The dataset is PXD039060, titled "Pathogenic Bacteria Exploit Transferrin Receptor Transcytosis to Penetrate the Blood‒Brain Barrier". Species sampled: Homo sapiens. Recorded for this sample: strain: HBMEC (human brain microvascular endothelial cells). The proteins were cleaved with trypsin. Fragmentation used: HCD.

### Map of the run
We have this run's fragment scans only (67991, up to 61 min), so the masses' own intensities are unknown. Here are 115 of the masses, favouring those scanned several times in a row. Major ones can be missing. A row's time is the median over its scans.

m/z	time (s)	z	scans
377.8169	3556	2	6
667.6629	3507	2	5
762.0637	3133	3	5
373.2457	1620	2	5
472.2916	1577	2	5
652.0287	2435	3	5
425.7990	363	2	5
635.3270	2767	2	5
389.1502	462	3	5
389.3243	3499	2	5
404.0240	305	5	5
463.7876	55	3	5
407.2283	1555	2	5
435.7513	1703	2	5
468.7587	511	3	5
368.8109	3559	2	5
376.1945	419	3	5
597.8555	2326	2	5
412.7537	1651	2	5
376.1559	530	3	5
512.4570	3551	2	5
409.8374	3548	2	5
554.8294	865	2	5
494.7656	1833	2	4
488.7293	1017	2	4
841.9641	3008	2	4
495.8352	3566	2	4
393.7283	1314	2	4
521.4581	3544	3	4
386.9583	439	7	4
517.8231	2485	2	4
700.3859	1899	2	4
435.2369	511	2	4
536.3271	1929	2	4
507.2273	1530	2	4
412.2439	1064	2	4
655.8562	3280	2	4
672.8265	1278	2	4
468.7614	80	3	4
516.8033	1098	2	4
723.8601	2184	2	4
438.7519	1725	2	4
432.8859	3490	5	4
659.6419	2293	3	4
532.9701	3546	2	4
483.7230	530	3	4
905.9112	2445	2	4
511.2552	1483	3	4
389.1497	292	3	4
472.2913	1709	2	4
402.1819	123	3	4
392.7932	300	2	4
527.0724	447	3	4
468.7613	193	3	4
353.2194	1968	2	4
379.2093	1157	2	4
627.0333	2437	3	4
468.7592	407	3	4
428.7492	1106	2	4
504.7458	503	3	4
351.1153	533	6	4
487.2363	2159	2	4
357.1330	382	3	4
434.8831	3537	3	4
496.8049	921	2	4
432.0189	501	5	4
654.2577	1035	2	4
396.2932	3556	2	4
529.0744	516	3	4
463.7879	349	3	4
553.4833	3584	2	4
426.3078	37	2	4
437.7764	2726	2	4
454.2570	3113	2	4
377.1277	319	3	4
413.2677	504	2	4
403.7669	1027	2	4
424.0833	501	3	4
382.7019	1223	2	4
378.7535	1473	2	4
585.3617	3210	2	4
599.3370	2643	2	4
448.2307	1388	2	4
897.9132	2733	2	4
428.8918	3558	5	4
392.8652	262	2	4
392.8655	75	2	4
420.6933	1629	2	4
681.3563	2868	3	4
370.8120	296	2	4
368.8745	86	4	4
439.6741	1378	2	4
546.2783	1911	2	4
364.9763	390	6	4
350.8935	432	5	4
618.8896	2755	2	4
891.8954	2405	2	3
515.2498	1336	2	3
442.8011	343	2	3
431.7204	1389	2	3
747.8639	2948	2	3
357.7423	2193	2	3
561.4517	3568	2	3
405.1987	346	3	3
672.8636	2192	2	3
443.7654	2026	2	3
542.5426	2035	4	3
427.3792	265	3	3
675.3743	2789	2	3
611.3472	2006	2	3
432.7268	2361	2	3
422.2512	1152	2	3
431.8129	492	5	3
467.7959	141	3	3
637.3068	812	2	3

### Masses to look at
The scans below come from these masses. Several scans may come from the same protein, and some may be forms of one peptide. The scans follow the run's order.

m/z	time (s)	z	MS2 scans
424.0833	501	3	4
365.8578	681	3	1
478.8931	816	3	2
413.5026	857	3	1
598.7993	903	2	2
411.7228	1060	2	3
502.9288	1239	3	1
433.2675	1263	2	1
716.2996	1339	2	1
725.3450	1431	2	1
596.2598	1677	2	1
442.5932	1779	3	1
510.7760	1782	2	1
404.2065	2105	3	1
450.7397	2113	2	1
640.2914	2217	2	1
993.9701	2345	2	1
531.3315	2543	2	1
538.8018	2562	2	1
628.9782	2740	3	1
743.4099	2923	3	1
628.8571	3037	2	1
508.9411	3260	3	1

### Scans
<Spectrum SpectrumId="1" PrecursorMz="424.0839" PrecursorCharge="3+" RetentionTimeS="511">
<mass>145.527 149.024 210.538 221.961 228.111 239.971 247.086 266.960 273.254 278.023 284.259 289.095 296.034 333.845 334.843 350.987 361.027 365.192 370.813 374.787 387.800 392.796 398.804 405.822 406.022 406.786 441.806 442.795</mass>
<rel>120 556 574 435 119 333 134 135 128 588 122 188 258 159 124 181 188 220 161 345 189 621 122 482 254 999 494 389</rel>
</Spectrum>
Sequence: no peptide assigned

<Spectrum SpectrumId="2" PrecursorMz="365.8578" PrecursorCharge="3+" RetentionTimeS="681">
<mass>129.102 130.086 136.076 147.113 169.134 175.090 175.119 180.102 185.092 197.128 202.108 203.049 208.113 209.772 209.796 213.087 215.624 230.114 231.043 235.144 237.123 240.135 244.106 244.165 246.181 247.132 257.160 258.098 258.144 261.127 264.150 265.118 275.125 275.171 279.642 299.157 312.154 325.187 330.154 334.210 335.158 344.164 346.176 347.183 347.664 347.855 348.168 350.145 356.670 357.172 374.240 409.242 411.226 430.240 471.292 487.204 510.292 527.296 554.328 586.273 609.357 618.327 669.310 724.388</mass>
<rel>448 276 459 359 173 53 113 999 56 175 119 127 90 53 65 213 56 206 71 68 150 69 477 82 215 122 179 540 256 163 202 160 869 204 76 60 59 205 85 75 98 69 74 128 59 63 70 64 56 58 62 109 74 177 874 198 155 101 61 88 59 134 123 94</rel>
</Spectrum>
Sequence: HHPDVTYVK (very strong)
Protein: Anion exchange protein 2 (SLC4A2, P04920)
Fragment assignments: b2 at 275.125, b4(2+) at 244.106, imm. Y at 136.076, y1-H2O at 129.102, y1 at 147.113, y1-NH3 at 130.086, y2 at 246.181, b4 at 487.204, y4 at 510.292, b6-H2O at 669.310, a2 at 247.132, y3 at 409.242, b6-H2O(2+) at 335.158, y6 at 724.388, b5 at 586.273, y7(2+) at 411.226, b6(2+) at 344.164, internal-HPD at 350.145, y5 at 609.357, internal-PDV at 312.154

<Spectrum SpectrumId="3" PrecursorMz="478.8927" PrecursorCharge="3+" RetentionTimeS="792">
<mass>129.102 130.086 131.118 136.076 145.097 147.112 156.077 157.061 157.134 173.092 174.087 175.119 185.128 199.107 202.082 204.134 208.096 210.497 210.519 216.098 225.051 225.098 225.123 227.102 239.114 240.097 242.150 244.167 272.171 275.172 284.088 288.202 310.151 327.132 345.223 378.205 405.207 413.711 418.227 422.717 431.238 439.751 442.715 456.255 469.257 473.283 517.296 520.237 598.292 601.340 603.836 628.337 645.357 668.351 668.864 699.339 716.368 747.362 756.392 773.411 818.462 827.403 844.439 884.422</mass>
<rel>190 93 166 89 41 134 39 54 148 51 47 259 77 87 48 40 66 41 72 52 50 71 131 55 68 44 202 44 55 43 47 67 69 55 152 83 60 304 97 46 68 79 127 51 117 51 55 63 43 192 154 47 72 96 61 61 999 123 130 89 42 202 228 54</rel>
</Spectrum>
Sequence: NSSYVHGGLDSNGK (strong)
Protein: Ras GTPase-activating protein-binding protein 1 (G3BP1, Q13283)
Fragment assignments: y1-H2O at 129.102, y1 at 147.112, y9(2+) at 442.715, y8 at 747.362, y1-NH3 at 130.086, imm. Y at 136.076, y5 at 520.237, y4 at 405.207, y9 at 884.422, b2 at 202.082, a2 at 174.087, y2 at 204.134

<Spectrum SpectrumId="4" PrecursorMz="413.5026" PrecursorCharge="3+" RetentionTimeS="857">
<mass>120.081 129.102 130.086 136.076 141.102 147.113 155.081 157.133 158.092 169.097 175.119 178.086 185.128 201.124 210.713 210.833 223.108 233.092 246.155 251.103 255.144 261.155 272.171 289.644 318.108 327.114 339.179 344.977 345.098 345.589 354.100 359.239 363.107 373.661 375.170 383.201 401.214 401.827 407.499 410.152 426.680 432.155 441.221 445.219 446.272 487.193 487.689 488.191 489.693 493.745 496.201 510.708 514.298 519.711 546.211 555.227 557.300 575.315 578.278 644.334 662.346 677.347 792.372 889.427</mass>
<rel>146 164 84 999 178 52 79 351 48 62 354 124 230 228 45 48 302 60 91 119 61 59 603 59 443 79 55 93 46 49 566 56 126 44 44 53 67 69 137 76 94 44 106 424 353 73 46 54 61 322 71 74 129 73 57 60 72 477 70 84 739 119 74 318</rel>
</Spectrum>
Sequence: EAGEQGDIEPR and a calcium ion in place of two protons (+37.947 Da), position not fixed by the fragments (strong)
Protein: Ras GTPase-activating protein-binding protein 1 (G3BP1, Q13283)
Fragment assignments: y2 at 272.171, y1 at 175.119, parent-H2O(3+) at 407.499, y4 at 514.298, y7(2+) at 426.680, y9-H2O(2+) at 510.708, y9(2+) at 519.711, y3 at 401.214, y2-NH3 at 255.144, y10(2+) at 555.227, y3-H2O at 383.201, y1-NH3 at 158.092

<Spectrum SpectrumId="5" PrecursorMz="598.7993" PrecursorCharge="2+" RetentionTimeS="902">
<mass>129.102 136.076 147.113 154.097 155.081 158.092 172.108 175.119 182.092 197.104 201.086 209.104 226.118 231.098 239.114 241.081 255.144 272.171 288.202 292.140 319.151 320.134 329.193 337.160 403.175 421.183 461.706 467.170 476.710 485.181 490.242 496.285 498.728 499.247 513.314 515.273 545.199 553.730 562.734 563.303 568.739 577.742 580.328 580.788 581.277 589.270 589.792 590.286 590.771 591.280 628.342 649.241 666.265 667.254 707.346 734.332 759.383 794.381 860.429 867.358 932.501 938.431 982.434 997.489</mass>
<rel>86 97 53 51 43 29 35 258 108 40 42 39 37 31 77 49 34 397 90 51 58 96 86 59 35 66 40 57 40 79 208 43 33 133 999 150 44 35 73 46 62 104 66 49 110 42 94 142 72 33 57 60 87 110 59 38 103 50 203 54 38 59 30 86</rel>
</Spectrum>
Sequence: QAHTMDPQLR (very strong)
Protein: Fatty acid synthase (FASN, P49327)
Fragment assignments: y4 at 513.314, y1 at 175.119, y8-H2O(2+) at 490.242, y7 at 860.429, parent-NH3(2+) at 590.286, y8(2+) at 499.247, b6-NH3 at 667.254, b2-H2O at 182.092, y6 at 759.383, b3-NH3 at 320.134, parent-H2O(2+) at 589.792, y2 at 288.202, b6-H2O at 666.265, y8 at 997.489, internal-HTMD at 485.181, internal-HT at 239.114, b4-NH3 at 421.183, b3 at 337.160, b3-H2O at 319.151, y5 at 628.342, y4-NH3 at 496.285, internal-AH at 209.104, internal-PQ at 226.118, a2 at 172.108, y1-NH3 at 158.092

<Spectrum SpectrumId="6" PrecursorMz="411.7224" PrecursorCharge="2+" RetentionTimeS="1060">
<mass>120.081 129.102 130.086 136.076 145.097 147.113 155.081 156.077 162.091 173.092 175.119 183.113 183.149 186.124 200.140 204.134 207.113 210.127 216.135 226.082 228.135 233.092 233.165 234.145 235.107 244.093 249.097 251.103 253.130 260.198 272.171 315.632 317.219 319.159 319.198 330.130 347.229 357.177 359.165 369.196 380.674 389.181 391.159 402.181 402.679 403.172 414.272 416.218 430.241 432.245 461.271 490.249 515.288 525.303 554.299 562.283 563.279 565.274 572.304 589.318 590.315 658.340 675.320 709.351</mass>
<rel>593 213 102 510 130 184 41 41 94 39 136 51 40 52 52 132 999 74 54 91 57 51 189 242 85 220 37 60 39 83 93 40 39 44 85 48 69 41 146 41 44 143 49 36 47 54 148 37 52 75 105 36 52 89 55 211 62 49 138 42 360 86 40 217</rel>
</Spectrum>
Sequence: LFNETAK (strong)
Protein: Small kinetochore-associated protein (KNSTRN, Q9Y448)
Fragment assignments: imm. F at 120.081, y6 at 709.351, y1-H2O at 129.102, y5 at 562.283, a2 at 233.165, y1 at 147.113, y1-NH3 at 130.086, y3 at 319.198, y2-H2O at 200.140, internal-FNE at 391.159

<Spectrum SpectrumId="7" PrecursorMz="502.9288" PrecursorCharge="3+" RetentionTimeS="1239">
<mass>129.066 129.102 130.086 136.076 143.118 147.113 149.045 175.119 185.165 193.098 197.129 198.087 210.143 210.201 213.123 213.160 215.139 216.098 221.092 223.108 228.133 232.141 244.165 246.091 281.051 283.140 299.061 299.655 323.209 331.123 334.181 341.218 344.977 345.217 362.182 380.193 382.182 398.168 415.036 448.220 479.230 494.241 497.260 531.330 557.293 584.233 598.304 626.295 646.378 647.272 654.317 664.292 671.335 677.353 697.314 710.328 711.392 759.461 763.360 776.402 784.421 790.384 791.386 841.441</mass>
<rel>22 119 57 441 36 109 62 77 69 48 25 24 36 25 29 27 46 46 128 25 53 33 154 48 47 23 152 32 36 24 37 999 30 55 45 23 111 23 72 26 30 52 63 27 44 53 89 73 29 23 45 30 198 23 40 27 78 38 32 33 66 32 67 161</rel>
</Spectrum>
Sequence: PGQDGEIVITGQHR (strong)
Protein: Activating signal cointegrator 1 complex subunit 1 (ASCC1, Q8N9N2)
Fragment assignments: y5 at 598.304, y6 at 711.392, y1 at 175.119, y4 at 497.260, b6 at 584.233, b7 at 697.314, y5(2+) at 299.655, b4 at 398.168, b3 at 283.140

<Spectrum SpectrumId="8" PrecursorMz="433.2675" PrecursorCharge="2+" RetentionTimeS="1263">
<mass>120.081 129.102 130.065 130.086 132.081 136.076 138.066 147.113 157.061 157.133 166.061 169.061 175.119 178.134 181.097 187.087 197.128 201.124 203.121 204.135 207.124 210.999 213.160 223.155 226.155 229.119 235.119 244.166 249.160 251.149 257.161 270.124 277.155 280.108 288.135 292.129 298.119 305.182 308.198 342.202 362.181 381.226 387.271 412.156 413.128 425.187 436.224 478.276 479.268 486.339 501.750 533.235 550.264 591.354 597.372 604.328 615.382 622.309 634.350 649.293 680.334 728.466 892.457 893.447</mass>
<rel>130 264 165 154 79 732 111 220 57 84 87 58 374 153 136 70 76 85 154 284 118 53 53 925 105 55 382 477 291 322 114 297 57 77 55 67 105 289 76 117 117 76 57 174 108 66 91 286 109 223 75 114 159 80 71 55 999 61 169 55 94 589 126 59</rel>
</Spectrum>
Sequence: HLEVVLR (very strong)
Protein: Dynein axonemal assembly factor 5 (DNAAF5, Q86Y56)
Fragment assignments: y5 at 615.382, a2 at 223.155, y6 at 728.466, y1 at 175.119, b2 at 251.149, y4 at 486.339, internal-LEV at 342.202, b3-H2O at 362.181, y5(2+) at 308.198, y5-H2O at 597.372, y3 at 387.271

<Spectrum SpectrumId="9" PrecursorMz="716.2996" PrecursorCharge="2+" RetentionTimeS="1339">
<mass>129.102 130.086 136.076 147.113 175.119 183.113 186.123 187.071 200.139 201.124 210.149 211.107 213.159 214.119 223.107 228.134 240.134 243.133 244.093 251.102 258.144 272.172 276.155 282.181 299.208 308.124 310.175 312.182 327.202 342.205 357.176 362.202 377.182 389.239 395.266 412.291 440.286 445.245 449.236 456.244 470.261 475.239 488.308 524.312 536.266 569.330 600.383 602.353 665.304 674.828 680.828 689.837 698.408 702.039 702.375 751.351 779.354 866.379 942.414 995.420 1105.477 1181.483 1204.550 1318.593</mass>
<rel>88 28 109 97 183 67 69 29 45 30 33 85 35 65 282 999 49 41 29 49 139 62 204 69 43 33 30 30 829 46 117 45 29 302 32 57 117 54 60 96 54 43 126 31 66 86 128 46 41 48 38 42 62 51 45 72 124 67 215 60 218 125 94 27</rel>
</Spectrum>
Sequence: SYGEEDFEYHR (very strong)
Protein: Anion exchange protein 2 (SLC4A2, P04920)
Fragment assignments: a2 at 223.107, y1 at 175.119, y9 at 1181.483, imm. Y at 136.076, y5 at 751.351, y6 at 866.379, y7 at 995.420, b2 at 251.102, y3 at 475.239, b3 at 308.124

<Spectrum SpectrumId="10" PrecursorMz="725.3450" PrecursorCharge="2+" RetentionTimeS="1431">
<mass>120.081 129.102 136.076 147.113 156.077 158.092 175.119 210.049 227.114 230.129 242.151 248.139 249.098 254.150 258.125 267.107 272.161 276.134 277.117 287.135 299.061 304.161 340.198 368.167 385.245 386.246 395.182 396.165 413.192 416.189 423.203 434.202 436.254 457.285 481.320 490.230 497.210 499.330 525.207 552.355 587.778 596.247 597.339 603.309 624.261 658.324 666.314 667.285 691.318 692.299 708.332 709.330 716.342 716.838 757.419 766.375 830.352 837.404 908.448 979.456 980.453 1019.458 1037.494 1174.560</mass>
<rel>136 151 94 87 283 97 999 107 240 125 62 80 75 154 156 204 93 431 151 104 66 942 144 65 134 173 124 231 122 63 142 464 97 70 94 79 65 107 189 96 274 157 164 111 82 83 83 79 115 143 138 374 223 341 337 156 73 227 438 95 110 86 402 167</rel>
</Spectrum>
Sequence: QFHEAAYLADER (very strong)
Protein: Anion exchange protein 2 (SLC4A2, P04920)
Fragment assignments: y1 at 175.119, y2 at 304.161, y8 at 908.448, b2 at 276.134, y9 at 1037.494, parent-NH3(2+) at 716.838, y10(2+) at 587.778, b3-NH3 at 396.165, y7 at 837.404, parent-H2O(2+) at 716.342, internal-HE at 267.107, b4-NH3 at 525.207, y10 at 1174.560, b5-NH3 at 596.247, y6 at 766.375, b2-H2O at 258.125, imm. F at 120.081, b3-H2O at 395.182, b3 at 413.192, y5 at 603.309, y2-NH3 at 287.135, y1-NH3 at 158.092, imm. Y at 136.076, a2 at 248.139, y4 at 490.230, b6-NH3 at 667.285, internal-HE-H2O at 249.098, b7-NH3 at 830.352

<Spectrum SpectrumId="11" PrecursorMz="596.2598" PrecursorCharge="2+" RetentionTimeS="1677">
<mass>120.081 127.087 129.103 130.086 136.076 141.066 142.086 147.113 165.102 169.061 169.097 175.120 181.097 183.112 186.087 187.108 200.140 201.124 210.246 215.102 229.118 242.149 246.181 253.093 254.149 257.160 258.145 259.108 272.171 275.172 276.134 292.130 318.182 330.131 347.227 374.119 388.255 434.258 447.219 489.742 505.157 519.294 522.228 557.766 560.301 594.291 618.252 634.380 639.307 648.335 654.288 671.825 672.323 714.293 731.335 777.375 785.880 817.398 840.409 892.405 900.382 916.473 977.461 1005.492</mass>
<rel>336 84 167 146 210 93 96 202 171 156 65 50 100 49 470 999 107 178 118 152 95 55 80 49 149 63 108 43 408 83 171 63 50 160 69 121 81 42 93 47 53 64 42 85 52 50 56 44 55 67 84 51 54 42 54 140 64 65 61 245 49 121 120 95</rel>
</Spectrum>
Sequence: YQWDDPDPR (weak)
Protein: Fatty acid synthase (FASN, P49327), if the peptide is right
Fragment assignments: y2 at 272.171, imm. Y at 136.076, b2 at 292.130, y1 at 175.120, y7 at 900.382, y6 at 714.293

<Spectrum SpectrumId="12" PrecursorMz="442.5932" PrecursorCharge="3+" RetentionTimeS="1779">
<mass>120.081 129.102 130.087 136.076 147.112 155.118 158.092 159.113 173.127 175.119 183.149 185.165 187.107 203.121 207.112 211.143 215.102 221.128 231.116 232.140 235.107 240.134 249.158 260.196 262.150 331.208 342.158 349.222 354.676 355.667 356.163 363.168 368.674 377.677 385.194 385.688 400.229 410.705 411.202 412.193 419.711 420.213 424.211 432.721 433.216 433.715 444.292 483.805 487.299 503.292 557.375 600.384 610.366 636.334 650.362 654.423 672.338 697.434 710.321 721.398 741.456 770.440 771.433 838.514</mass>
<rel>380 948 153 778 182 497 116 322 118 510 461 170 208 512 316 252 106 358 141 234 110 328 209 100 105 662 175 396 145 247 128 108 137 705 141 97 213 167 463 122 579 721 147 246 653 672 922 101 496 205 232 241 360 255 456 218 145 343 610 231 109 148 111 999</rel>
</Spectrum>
Sequence: VMEKPSPLLVGR (very strong)
Protein: Ras GTPase-activating protein-binding protein 1 (G3BP1, Q13283) (or a close relative)
Fragment assignments: y8 at 838.514, y4 at 444.292, y3 at 331.208, a2 at 203.121, y1 at 175.119, y2 at 232.140, y5 at 557.375, y6 at 654.423, b6 at 672.338, b7(2+) at 385.194, b2 at 231.116, y1-NH3 at 158.092, y7 at 741.456, y9(2+) at 483.805

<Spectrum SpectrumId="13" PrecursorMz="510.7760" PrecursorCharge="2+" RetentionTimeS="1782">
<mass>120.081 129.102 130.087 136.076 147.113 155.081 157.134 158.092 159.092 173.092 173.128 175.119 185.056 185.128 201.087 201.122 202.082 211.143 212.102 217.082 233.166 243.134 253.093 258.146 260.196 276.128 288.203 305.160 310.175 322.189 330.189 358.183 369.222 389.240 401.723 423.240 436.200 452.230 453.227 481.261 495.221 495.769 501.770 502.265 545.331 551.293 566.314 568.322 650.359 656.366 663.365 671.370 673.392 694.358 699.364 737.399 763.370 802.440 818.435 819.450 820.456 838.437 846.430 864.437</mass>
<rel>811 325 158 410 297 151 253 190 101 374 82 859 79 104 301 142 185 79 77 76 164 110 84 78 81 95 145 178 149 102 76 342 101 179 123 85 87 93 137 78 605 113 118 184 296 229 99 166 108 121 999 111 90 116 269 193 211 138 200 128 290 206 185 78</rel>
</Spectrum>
Sequence: SNRPIMFR (very strong)
Protein: Ras GTPase-activating protein-binding protein 1 (G3BP1, Q13283)
Fragment assignments: y5 at 663.365, y1 at 175.119, imm. F at 120.081, b3 at 358.183, b6 at 699.364, b5-NH3 at 551.293, a7 at 818.435, y1-NH3 at 158.092, b2 at 202.082, b7 at 846.430, parent-NH3(2+) at 502.265, y2-NH3 at 305.160, b5 at 568.322, y6-NH3 at 802.440, y3 at 453.227, y6-NH3(2+) at 401.723, parent-H2O(2+) at 501.770, a6 at 671.370, y2 at 322.189, y4 at 566.314, y3-NH3 at 436.200, b2-NH3 at 185.056, internal-PI at 211.143, a3 at 330.189

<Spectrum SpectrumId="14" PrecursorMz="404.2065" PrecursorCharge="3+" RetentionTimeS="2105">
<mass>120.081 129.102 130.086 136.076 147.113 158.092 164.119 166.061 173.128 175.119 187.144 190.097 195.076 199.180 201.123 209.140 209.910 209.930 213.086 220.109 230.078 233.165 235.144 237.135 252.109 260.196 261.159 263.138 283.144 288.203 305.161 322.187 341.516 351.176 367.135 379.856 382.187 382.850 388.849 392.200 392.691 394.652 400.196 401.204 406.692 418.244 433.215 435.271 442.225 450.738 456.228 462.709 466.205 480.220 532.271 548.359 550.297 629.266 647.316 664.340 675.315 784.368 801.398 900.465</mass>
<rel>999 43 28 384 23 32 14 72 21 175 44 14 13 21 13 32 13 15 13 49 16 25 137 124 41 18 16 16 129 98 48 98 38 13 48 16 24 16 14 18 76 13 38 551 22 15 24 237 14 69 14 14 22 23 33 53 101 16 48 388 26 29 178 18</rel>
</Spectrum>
Sequence: FYVHNDIFR (very strong)
Protein: Ras GTPase-activating protein-binding protein 1 (G3BP1, Q13283)
Fragment assignments: imm. F at 120.081, y6(2+) at 401.204, y5 at 664.340, imm. Y at 136.076, y3 at 435.271, y6 at 801.398, y1 at 175.119, internal-YV-CO at 235.144, a2 at 283.144, internal-VH at 237.135, y4 at 550.297, y2 at 322.187, y6-NH3(2+) at 392.691, y7(2+) at 450.738, y5-NH3 at 647.316, internal-HND at 367.135, y2-NH3 at 305.161, internal-HN at 252.109, internal-YVH at 400.196, y8(2+) at 532.271, internal-VH-CO at 209.140, y1-NH3 at 158.092, y6-NH3 at 784.368, internal-IF-CO at 233.165, internal-HNDI at 480.220, internal-VHND at 466.205, y7 at 900.465, b3-H2O at 392.200, internal-ND at 230.078, internal-IF at 261.159, internal-YV at 263.138, y3-NH3 at 418.244, y7-NH3(2+) at 442.225, internal-VHN at 351.176

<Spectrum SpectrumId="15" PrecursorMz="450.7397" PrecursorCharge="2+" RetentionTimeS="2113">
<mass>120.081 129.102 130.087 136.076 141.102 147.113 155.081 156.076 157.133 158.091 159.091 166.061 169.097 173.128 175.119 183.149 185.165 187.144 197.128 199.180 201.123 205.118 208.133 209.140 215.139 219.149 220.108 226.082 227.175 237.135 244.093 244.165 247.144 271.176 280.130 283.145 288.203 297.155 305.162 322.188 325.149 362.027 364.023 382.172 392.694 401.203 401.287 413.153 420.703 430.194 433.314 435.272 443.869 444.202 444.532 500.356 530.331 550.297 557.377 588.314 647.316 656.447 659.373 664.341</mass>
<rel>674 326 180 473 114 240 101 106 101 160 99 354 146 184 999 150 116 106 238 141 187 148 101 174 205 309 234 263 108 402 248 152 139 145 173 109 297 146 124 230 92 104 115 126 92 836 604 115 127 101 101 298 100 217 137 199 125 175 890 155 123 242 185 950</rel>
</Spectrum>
Relative to scan 14, the neutral mass is about 310.13 Da lighter. Shared peaks include scan 14's y1, y2, y3, y4, y5 and y6(2+).
Sequence: VHNDIFR (very strong)
Protein: Ras GTPase-activating protein-binding protein 1 (G3BP1, Q13283)
Fragment assignments: y1 at 175.119, y5 at 664.341, y6(2+) at 401.203, imm. F at 120.081, b2 at 237.135, y3 at 435.272, y2 at 322.188, y4 at 550.297, a2 at 209.140, y1-NH3 at 158.091, y2-NH3 at 305.162, y5-NH3 at 647.316, y6-NH3(2+) at 392.694

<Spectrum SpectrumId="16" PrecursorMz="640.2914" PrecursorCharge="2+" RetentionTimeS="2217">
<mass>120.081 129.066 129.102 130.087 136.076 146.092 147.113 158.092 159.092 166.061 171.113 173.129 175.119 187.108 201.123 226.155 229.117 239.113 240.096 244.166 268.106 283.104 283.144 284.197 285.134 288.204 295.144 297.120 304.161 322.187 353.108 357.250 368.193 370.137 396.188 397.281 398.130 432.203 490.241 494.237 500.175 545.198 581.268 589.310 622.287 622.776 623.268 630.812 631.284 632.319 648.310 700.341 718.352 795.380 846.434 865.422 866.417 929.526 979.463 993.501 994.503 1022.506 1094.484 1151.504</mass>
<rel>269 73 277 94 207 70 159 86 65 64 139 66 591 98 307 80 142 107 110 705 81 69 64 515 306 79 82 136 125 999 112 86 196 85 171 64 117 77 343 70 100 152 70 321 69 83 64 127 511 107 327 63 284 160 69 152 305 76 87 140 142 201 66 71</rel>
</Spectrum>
Sequence: QGDNFEVWER (very strong)
Protein: Alpha-galactosidase A (GLA, P06280)
Fragment assignments: y1 at 175.119, parent-H2O(2+) at 631.284, y3 at 490.241, y4 at 589.310, y5 at 718.352, imm. F at 120.081, y6 at 865.422, b5-NH3 at 545.198, y2 at 304.161, b4-NH3 at 398.130, y7 at 979.463, a2 at 158.092, y9 at 1151.504, b3-H2O at 283.104, y8 at 1094.484, imm. W at 159.092, y5-H2O at 700.341

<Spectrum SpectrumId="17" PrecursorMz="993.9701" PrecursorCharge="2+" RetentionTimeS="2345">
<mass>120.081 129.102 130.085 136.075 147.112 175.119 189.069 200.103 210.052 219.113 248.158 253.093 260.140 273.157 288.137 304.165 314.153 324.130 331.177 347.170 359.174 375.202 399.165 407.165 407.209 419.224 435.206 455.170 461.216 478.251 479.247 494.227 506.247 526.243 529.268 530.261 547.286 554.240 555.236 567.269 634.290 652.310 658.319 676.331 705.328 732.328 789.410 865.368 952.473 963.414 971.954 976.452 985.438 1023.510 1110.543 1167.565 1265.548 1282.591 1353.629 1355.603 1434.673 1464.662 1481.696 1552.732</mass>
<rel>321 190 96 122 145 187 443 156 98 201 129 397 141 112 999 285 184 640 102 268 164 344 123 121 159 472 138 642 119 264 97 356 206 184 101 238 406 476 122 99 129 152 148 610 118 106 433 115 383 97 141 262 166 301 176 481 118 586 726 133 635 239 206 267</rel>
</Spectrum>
Sequence: MGVFAQADGSAYIEQGNTK (very strong)
Protein: Exosome complex component RRP41 (EXOSC4, Q9NPD3)
Fragment assignments: b3 at 288.137, y13 at 1353.629, y6 at 676.331, y12 at 1282.591, y11 at 1167.565, y4 at 419.224, b2 at 189.069, y7 at 789.410, y5 at 547.286, y8 at 952.473, internal-GVFA at 375.202, imm. F at 120.081, y9 at 1023.510, internal-GVF at 304.165, internal-FAQ at 347.170, y15 at 1552.732, a5 at 478.251, y14-NH3 at 1464.662, y5-NH3 at 530.261, y14 at 1481.696, b5 at 506.247, internal-FA at 219.113, y1-H2O at 129.102, y10 at 1110.543, a4 at 407.209, internal-AQ at 200.103, y6-H2O at 658.319, y1 at 147.112, a3 at 260.140, b4 at 435.206, y2 at 248.158, imm. Y at 136.075, y5-H2O at 529.268, y1-NH3 at 130.085

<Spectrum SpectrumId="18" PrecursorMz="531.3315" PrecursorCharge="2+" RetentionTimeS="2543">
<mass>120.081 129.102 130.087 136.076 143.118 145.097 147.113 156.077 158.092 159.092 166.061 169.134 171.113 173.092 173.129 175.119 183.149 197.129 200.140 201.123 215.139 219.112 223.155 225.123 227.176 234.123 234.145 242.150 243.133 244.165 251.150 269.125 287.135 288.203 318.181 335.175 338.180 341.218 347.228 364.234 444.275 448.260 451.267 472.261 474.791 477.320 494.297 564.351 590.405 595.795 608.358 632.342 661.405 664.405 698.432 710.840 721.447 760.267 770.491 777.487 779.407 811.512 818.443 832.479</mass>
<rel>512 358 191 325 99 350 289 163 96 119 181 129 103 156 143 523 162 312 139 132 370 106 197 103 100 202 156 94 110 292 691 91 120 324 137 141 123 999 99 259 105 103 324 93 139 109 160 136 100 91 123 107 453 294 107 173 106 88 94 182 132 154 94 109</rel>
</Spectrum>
Sequence: LHLLLMPPK (very strong)
Protein: Anion exchange protein 2 (SLC4A2, P04920)
Fragment assignments: y3 at 341.218, b2 at 251.150, y1-H2O at 129.102, y2 at 244.165, y1 at 147.113, b3 at 364.234, a2 at 223.155, y1-NH3 at 130.087, y7 at 811.512, y8(2+) at 474.791, b4 at 477.320, y6 at 698.432, b6 at 721.447, b5 at 590.405, y4 at 472.261
Further peaks fit a co-eluting peptide: ASQLGIFISK/2 at m/z 532.31, with y2 at 234.145, b3 at 287.135, y3 at 347.228, y4 at 494.297, y6 at 664.405, y7 at 777.487

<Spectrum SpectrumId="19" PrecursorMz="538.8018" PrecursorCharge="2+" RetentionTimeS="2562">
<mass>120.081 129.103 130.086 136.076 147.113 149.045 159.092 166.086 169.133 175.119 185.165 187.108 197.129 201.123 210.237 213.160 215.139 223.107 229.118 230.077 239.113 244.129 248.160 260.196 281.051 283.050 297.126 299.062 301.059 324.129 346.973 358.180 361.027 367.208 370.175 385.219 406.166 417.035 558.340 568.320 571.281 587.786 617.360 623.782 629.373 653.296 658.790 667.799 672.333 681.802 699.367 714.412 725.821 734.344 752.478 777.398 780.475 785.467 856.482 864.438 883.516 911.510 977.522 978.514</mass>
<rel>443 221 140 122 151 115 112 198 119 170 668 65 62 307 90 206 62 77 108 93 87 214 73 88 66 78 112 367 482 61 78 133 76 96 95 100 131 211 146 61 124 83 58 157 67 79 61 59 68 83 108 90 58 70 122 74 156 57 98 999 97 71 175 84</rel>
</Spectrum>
Sequence: VLSNRPIMF (very strong)
Protein: Ras GTPase-activating protein-binding protein 1 (G3BP1, Q13283)
Fragment assignments: y7 at 864.438, a2 at 185.165, imm. F at 120.081, b2 at 213.160, y1 at 166.086, y8 at 977.522, b7 at 780.475, internal-SNR at 358.180, a7 at 752.478, y2 at 297.126, a8 at 883.516, y6 at 777.398, b8 at 911.510

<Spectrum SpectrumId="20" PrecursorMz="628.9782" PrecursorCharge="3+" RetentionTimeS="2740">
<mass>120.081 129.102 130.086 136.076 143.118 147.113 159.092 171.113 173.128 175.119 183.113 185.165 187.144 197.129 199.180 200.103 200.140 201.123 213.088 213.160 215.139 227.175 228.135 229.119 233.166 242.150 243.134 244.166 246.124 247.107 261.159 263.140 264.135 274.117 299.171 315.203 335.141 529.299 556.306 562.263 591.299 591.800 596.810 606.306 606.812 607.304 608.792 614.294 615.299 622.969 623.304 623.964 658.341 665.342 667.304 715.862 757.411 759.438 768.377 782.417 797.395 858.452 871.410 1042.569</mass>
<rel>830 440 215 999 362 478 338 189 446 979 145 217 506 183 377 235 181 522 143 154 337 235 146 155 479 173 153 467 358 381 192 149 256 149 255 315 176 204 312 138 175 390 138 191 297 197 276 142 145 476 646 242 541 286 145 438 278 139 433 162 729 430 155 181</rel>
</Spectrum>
Sequence: QYYTLLNQAPDMLHR, carrying a sodium ion in place of a proton (+21.982 Da) at an undetermined site (strong)
Protein: Ras GTPase-activating protein-binding protein 1 (G3BP1, Q13283)
Fragment assignments: imm. Y at 136.076, y1 at 175.119, y13(2+) at 797.395, parent-NH3(3+) at 623.304, parent-H2O(3+) at 622.969, y12(2+) at 715.862, y4 at 556.306, y11(2+) at 665.342, y10(2+) at 608.792, a2 at 264.135, b6 at 782.417, b2-H2O at 274.117

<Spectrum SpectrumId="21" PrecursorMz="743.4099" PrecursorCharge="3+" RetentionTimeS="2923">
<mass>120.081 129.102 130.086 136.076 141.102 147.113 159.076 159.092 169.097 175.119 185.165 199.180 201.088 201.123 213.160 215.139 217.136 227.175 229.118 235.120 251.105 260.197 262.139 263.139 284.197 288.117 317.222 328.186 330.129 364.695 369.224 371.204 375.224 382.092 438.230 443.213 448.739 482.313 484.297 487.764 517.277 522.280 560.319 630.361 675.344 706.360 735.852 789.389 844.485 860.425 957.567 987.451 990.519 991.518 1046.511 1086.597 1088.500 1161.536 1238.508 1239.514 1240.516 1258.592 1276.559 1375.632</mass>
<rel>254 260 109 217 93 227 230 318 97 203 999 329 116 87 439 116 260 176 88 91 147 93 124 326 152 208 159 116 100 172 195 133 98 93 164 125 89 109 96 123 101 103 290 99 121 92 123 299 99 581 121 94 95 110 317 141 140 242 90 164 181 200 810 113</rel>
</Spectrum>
Sequence: APHKPHEVFVELNELLLDK (strong)
Protein: Anion exchange protein 2 (SLC4A2, P04920)
Fragment assignments: y1-H2O at 129.102, imm. F at 120.081, y1 at 147.113, y9 at 1086.597, y2 at 262.139, y8 at 957.567, y1-NH3 at 130.086, b9(2+) at 522.280, y7 at 844.485, y3 at 375.224, b2 at 169.097, a2 at 141.102, b8(2+) at 448.739

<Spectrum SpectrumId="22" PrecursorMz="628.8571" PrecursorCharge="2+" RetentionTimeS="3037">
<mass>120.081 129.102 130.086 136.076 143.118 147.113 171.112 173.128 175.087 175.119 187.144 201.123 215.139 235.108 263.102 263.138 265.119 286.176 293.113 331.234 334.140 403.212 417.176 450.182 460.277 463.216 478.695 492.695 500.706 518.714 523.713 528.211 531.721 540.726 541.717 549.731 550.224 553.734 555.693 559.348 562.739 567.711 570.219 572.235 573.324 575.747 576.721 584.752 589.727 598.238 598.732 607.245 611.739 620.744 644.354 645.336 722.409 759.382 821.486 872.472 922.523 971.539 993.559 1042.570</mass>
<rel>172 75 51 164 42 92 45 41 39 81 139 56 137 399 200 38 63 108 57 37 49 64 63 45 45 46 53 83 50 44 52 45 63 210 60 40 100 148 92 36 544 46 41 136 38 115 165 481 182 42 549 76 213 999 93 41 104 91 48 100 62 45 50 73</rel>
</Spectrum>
Sequence: TLAVLDAGIPMR (strong)
Protein: Exosome complex component RRP41 (EXOSC4, Q9NPD3)
Fragment assignments: a2 at 187.144, b2 at 215.139, b3 at 286.176, y8 at 872.472, y6 at 644.354, y7 at 759.382, y1 at 175.119, y10 at 1042.570, y3 at 403.212, y9 at 971.539, y5 at 573.324

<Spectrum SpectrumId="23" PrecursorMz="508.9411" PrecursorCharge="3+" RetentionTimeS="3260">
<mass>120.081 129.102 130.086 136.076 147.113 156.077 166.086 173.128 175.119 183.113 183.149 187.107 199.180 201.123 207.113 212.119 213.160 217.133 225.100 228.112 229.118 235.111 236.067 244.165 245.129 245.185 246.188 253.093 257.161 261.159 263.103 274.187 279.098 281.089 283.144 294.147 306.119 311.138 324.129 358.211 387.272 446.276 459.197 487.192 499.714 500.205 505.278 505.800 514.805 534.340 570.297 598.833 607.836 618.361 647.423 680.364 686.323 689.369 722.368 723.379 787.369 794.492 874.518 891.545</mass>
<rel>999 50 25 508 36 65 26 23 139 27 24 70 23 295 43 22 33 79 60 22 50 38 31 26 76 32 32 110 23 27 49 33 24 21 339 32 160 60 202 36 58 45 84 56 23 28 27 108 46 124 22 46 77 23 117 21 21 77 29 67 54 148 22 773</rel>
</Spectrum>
Sequence: FYADHPFIFLVR (very strong)
Protein: Serpin H1 (SERPINH1, P50454)
Fragment assignments: imm. F at 120.081, y7 at 891.545, imm. Y at 136.076, a2 at 283.144, internal-ADH at 324.129, y6 at 794.492, y1 at 175.119, y4 at 534.340, y5 at 647.423, internal-DH at 253.093, internal-PF-CO at 217.133, y10(2+) at 607.836, y11(2+) at 689.369, internal-PF at 245.129, internal-DH-CO at 225.100, b2 at 311.138, y3 at 387.272, internal-YADH at 487.192, y8(2+) at 514.805, y10-H2O(2+) at 598.833, y7(2+) at 446.276, internal-PFI at 358.211, internal-LV at 213.160, y2 at 274.187, internal-FI at 261.159, internal-PFIF at 505.278, y2-NH3 at 257.161, internal-PFIFL at 618.361, y7-NH3 at 874.518, y11-H2O(2+) at 680.364

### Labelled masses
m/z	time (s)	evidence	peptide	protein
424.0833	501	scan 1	unassigned	-
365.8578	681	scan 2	HHPDVTYVK	SLC4A2
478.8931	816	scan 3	NSSYVHGGLDSNGK	G3BP1
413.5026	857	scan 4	EAGEQGDIEPR and a calcium ion in place of two protons (+37.947 Da), position not fixed by the fragments	G3BP1
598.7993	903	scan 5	QAHTMDPQLR	FASN
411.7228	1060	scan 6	LFNETAK	KNSTRN
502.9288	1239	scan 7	PGQDGEIVITGQHR	ASCC1
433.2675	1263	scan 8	HLEVVLR	DNAAF5
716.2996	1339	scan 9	SYGEEDFEYHR	SLC4A2
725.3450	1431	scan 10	QFHEAAYLADER	SLC4A2
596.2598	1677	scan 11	YQWDDPDPR (only a guess)	FASN, if the peptide is right
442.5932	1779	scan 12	VMEKPSPLLVGR	G3BP1 (or a close relative)
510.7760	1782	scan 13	SNRPIMFR	G3BP1
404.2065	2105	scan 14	FYVHNDIFR	G3BP1
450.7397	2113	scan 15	VHNDIFR	G3BP1
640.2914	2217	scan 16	QGDNFEVWER	GLA
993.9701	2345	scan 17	MGVFAQADGSAYIEQGNTK	EXOSC4
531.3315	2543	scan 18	LHLLLMPPK	SLC4A2
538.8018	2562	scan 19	VLSNRPIMF	G3BP1
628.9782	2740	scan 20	QYYTLLNQAPDMLHR with a sodium ion in place of a proton (+21.982 Da); the site is not settled	G3BP1
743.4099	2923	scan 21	APHKPHEVFVELNELLLDK	SLC4A2
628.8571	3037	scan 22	TLAVLDAGIPMR	EXOSC4
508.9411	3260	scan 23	FYADHPFIFLVR	SERPINH1

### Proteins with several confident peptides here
- Scans 2, 9, 10, 18 and 21: 5 peptides of Anion exchange protein 2 (SLC4A2, P04920). These scans cover residues 65-75, 316-334, 584-595 and 1139-1156 of its 1241 residues.
- Scans 3, 4, 12, 13, 14, 15, 19 and 20: 8 peptides of Ras GTPase-activating protein-binding protein 1 (G3BP1, Q13283). These scans cover residues 2-13, 18-32, 37-50, 124-132, 321-331 and 394-403 of its 466 residues. 1 of the peptides could also come from a close relative.
- Scans 17 and 22: 2 peptides of Exosome complex component RRP41 (EXOSC4, Q9NPD3). These scans cover residues 29-47 and 143-154 of its 245 residues.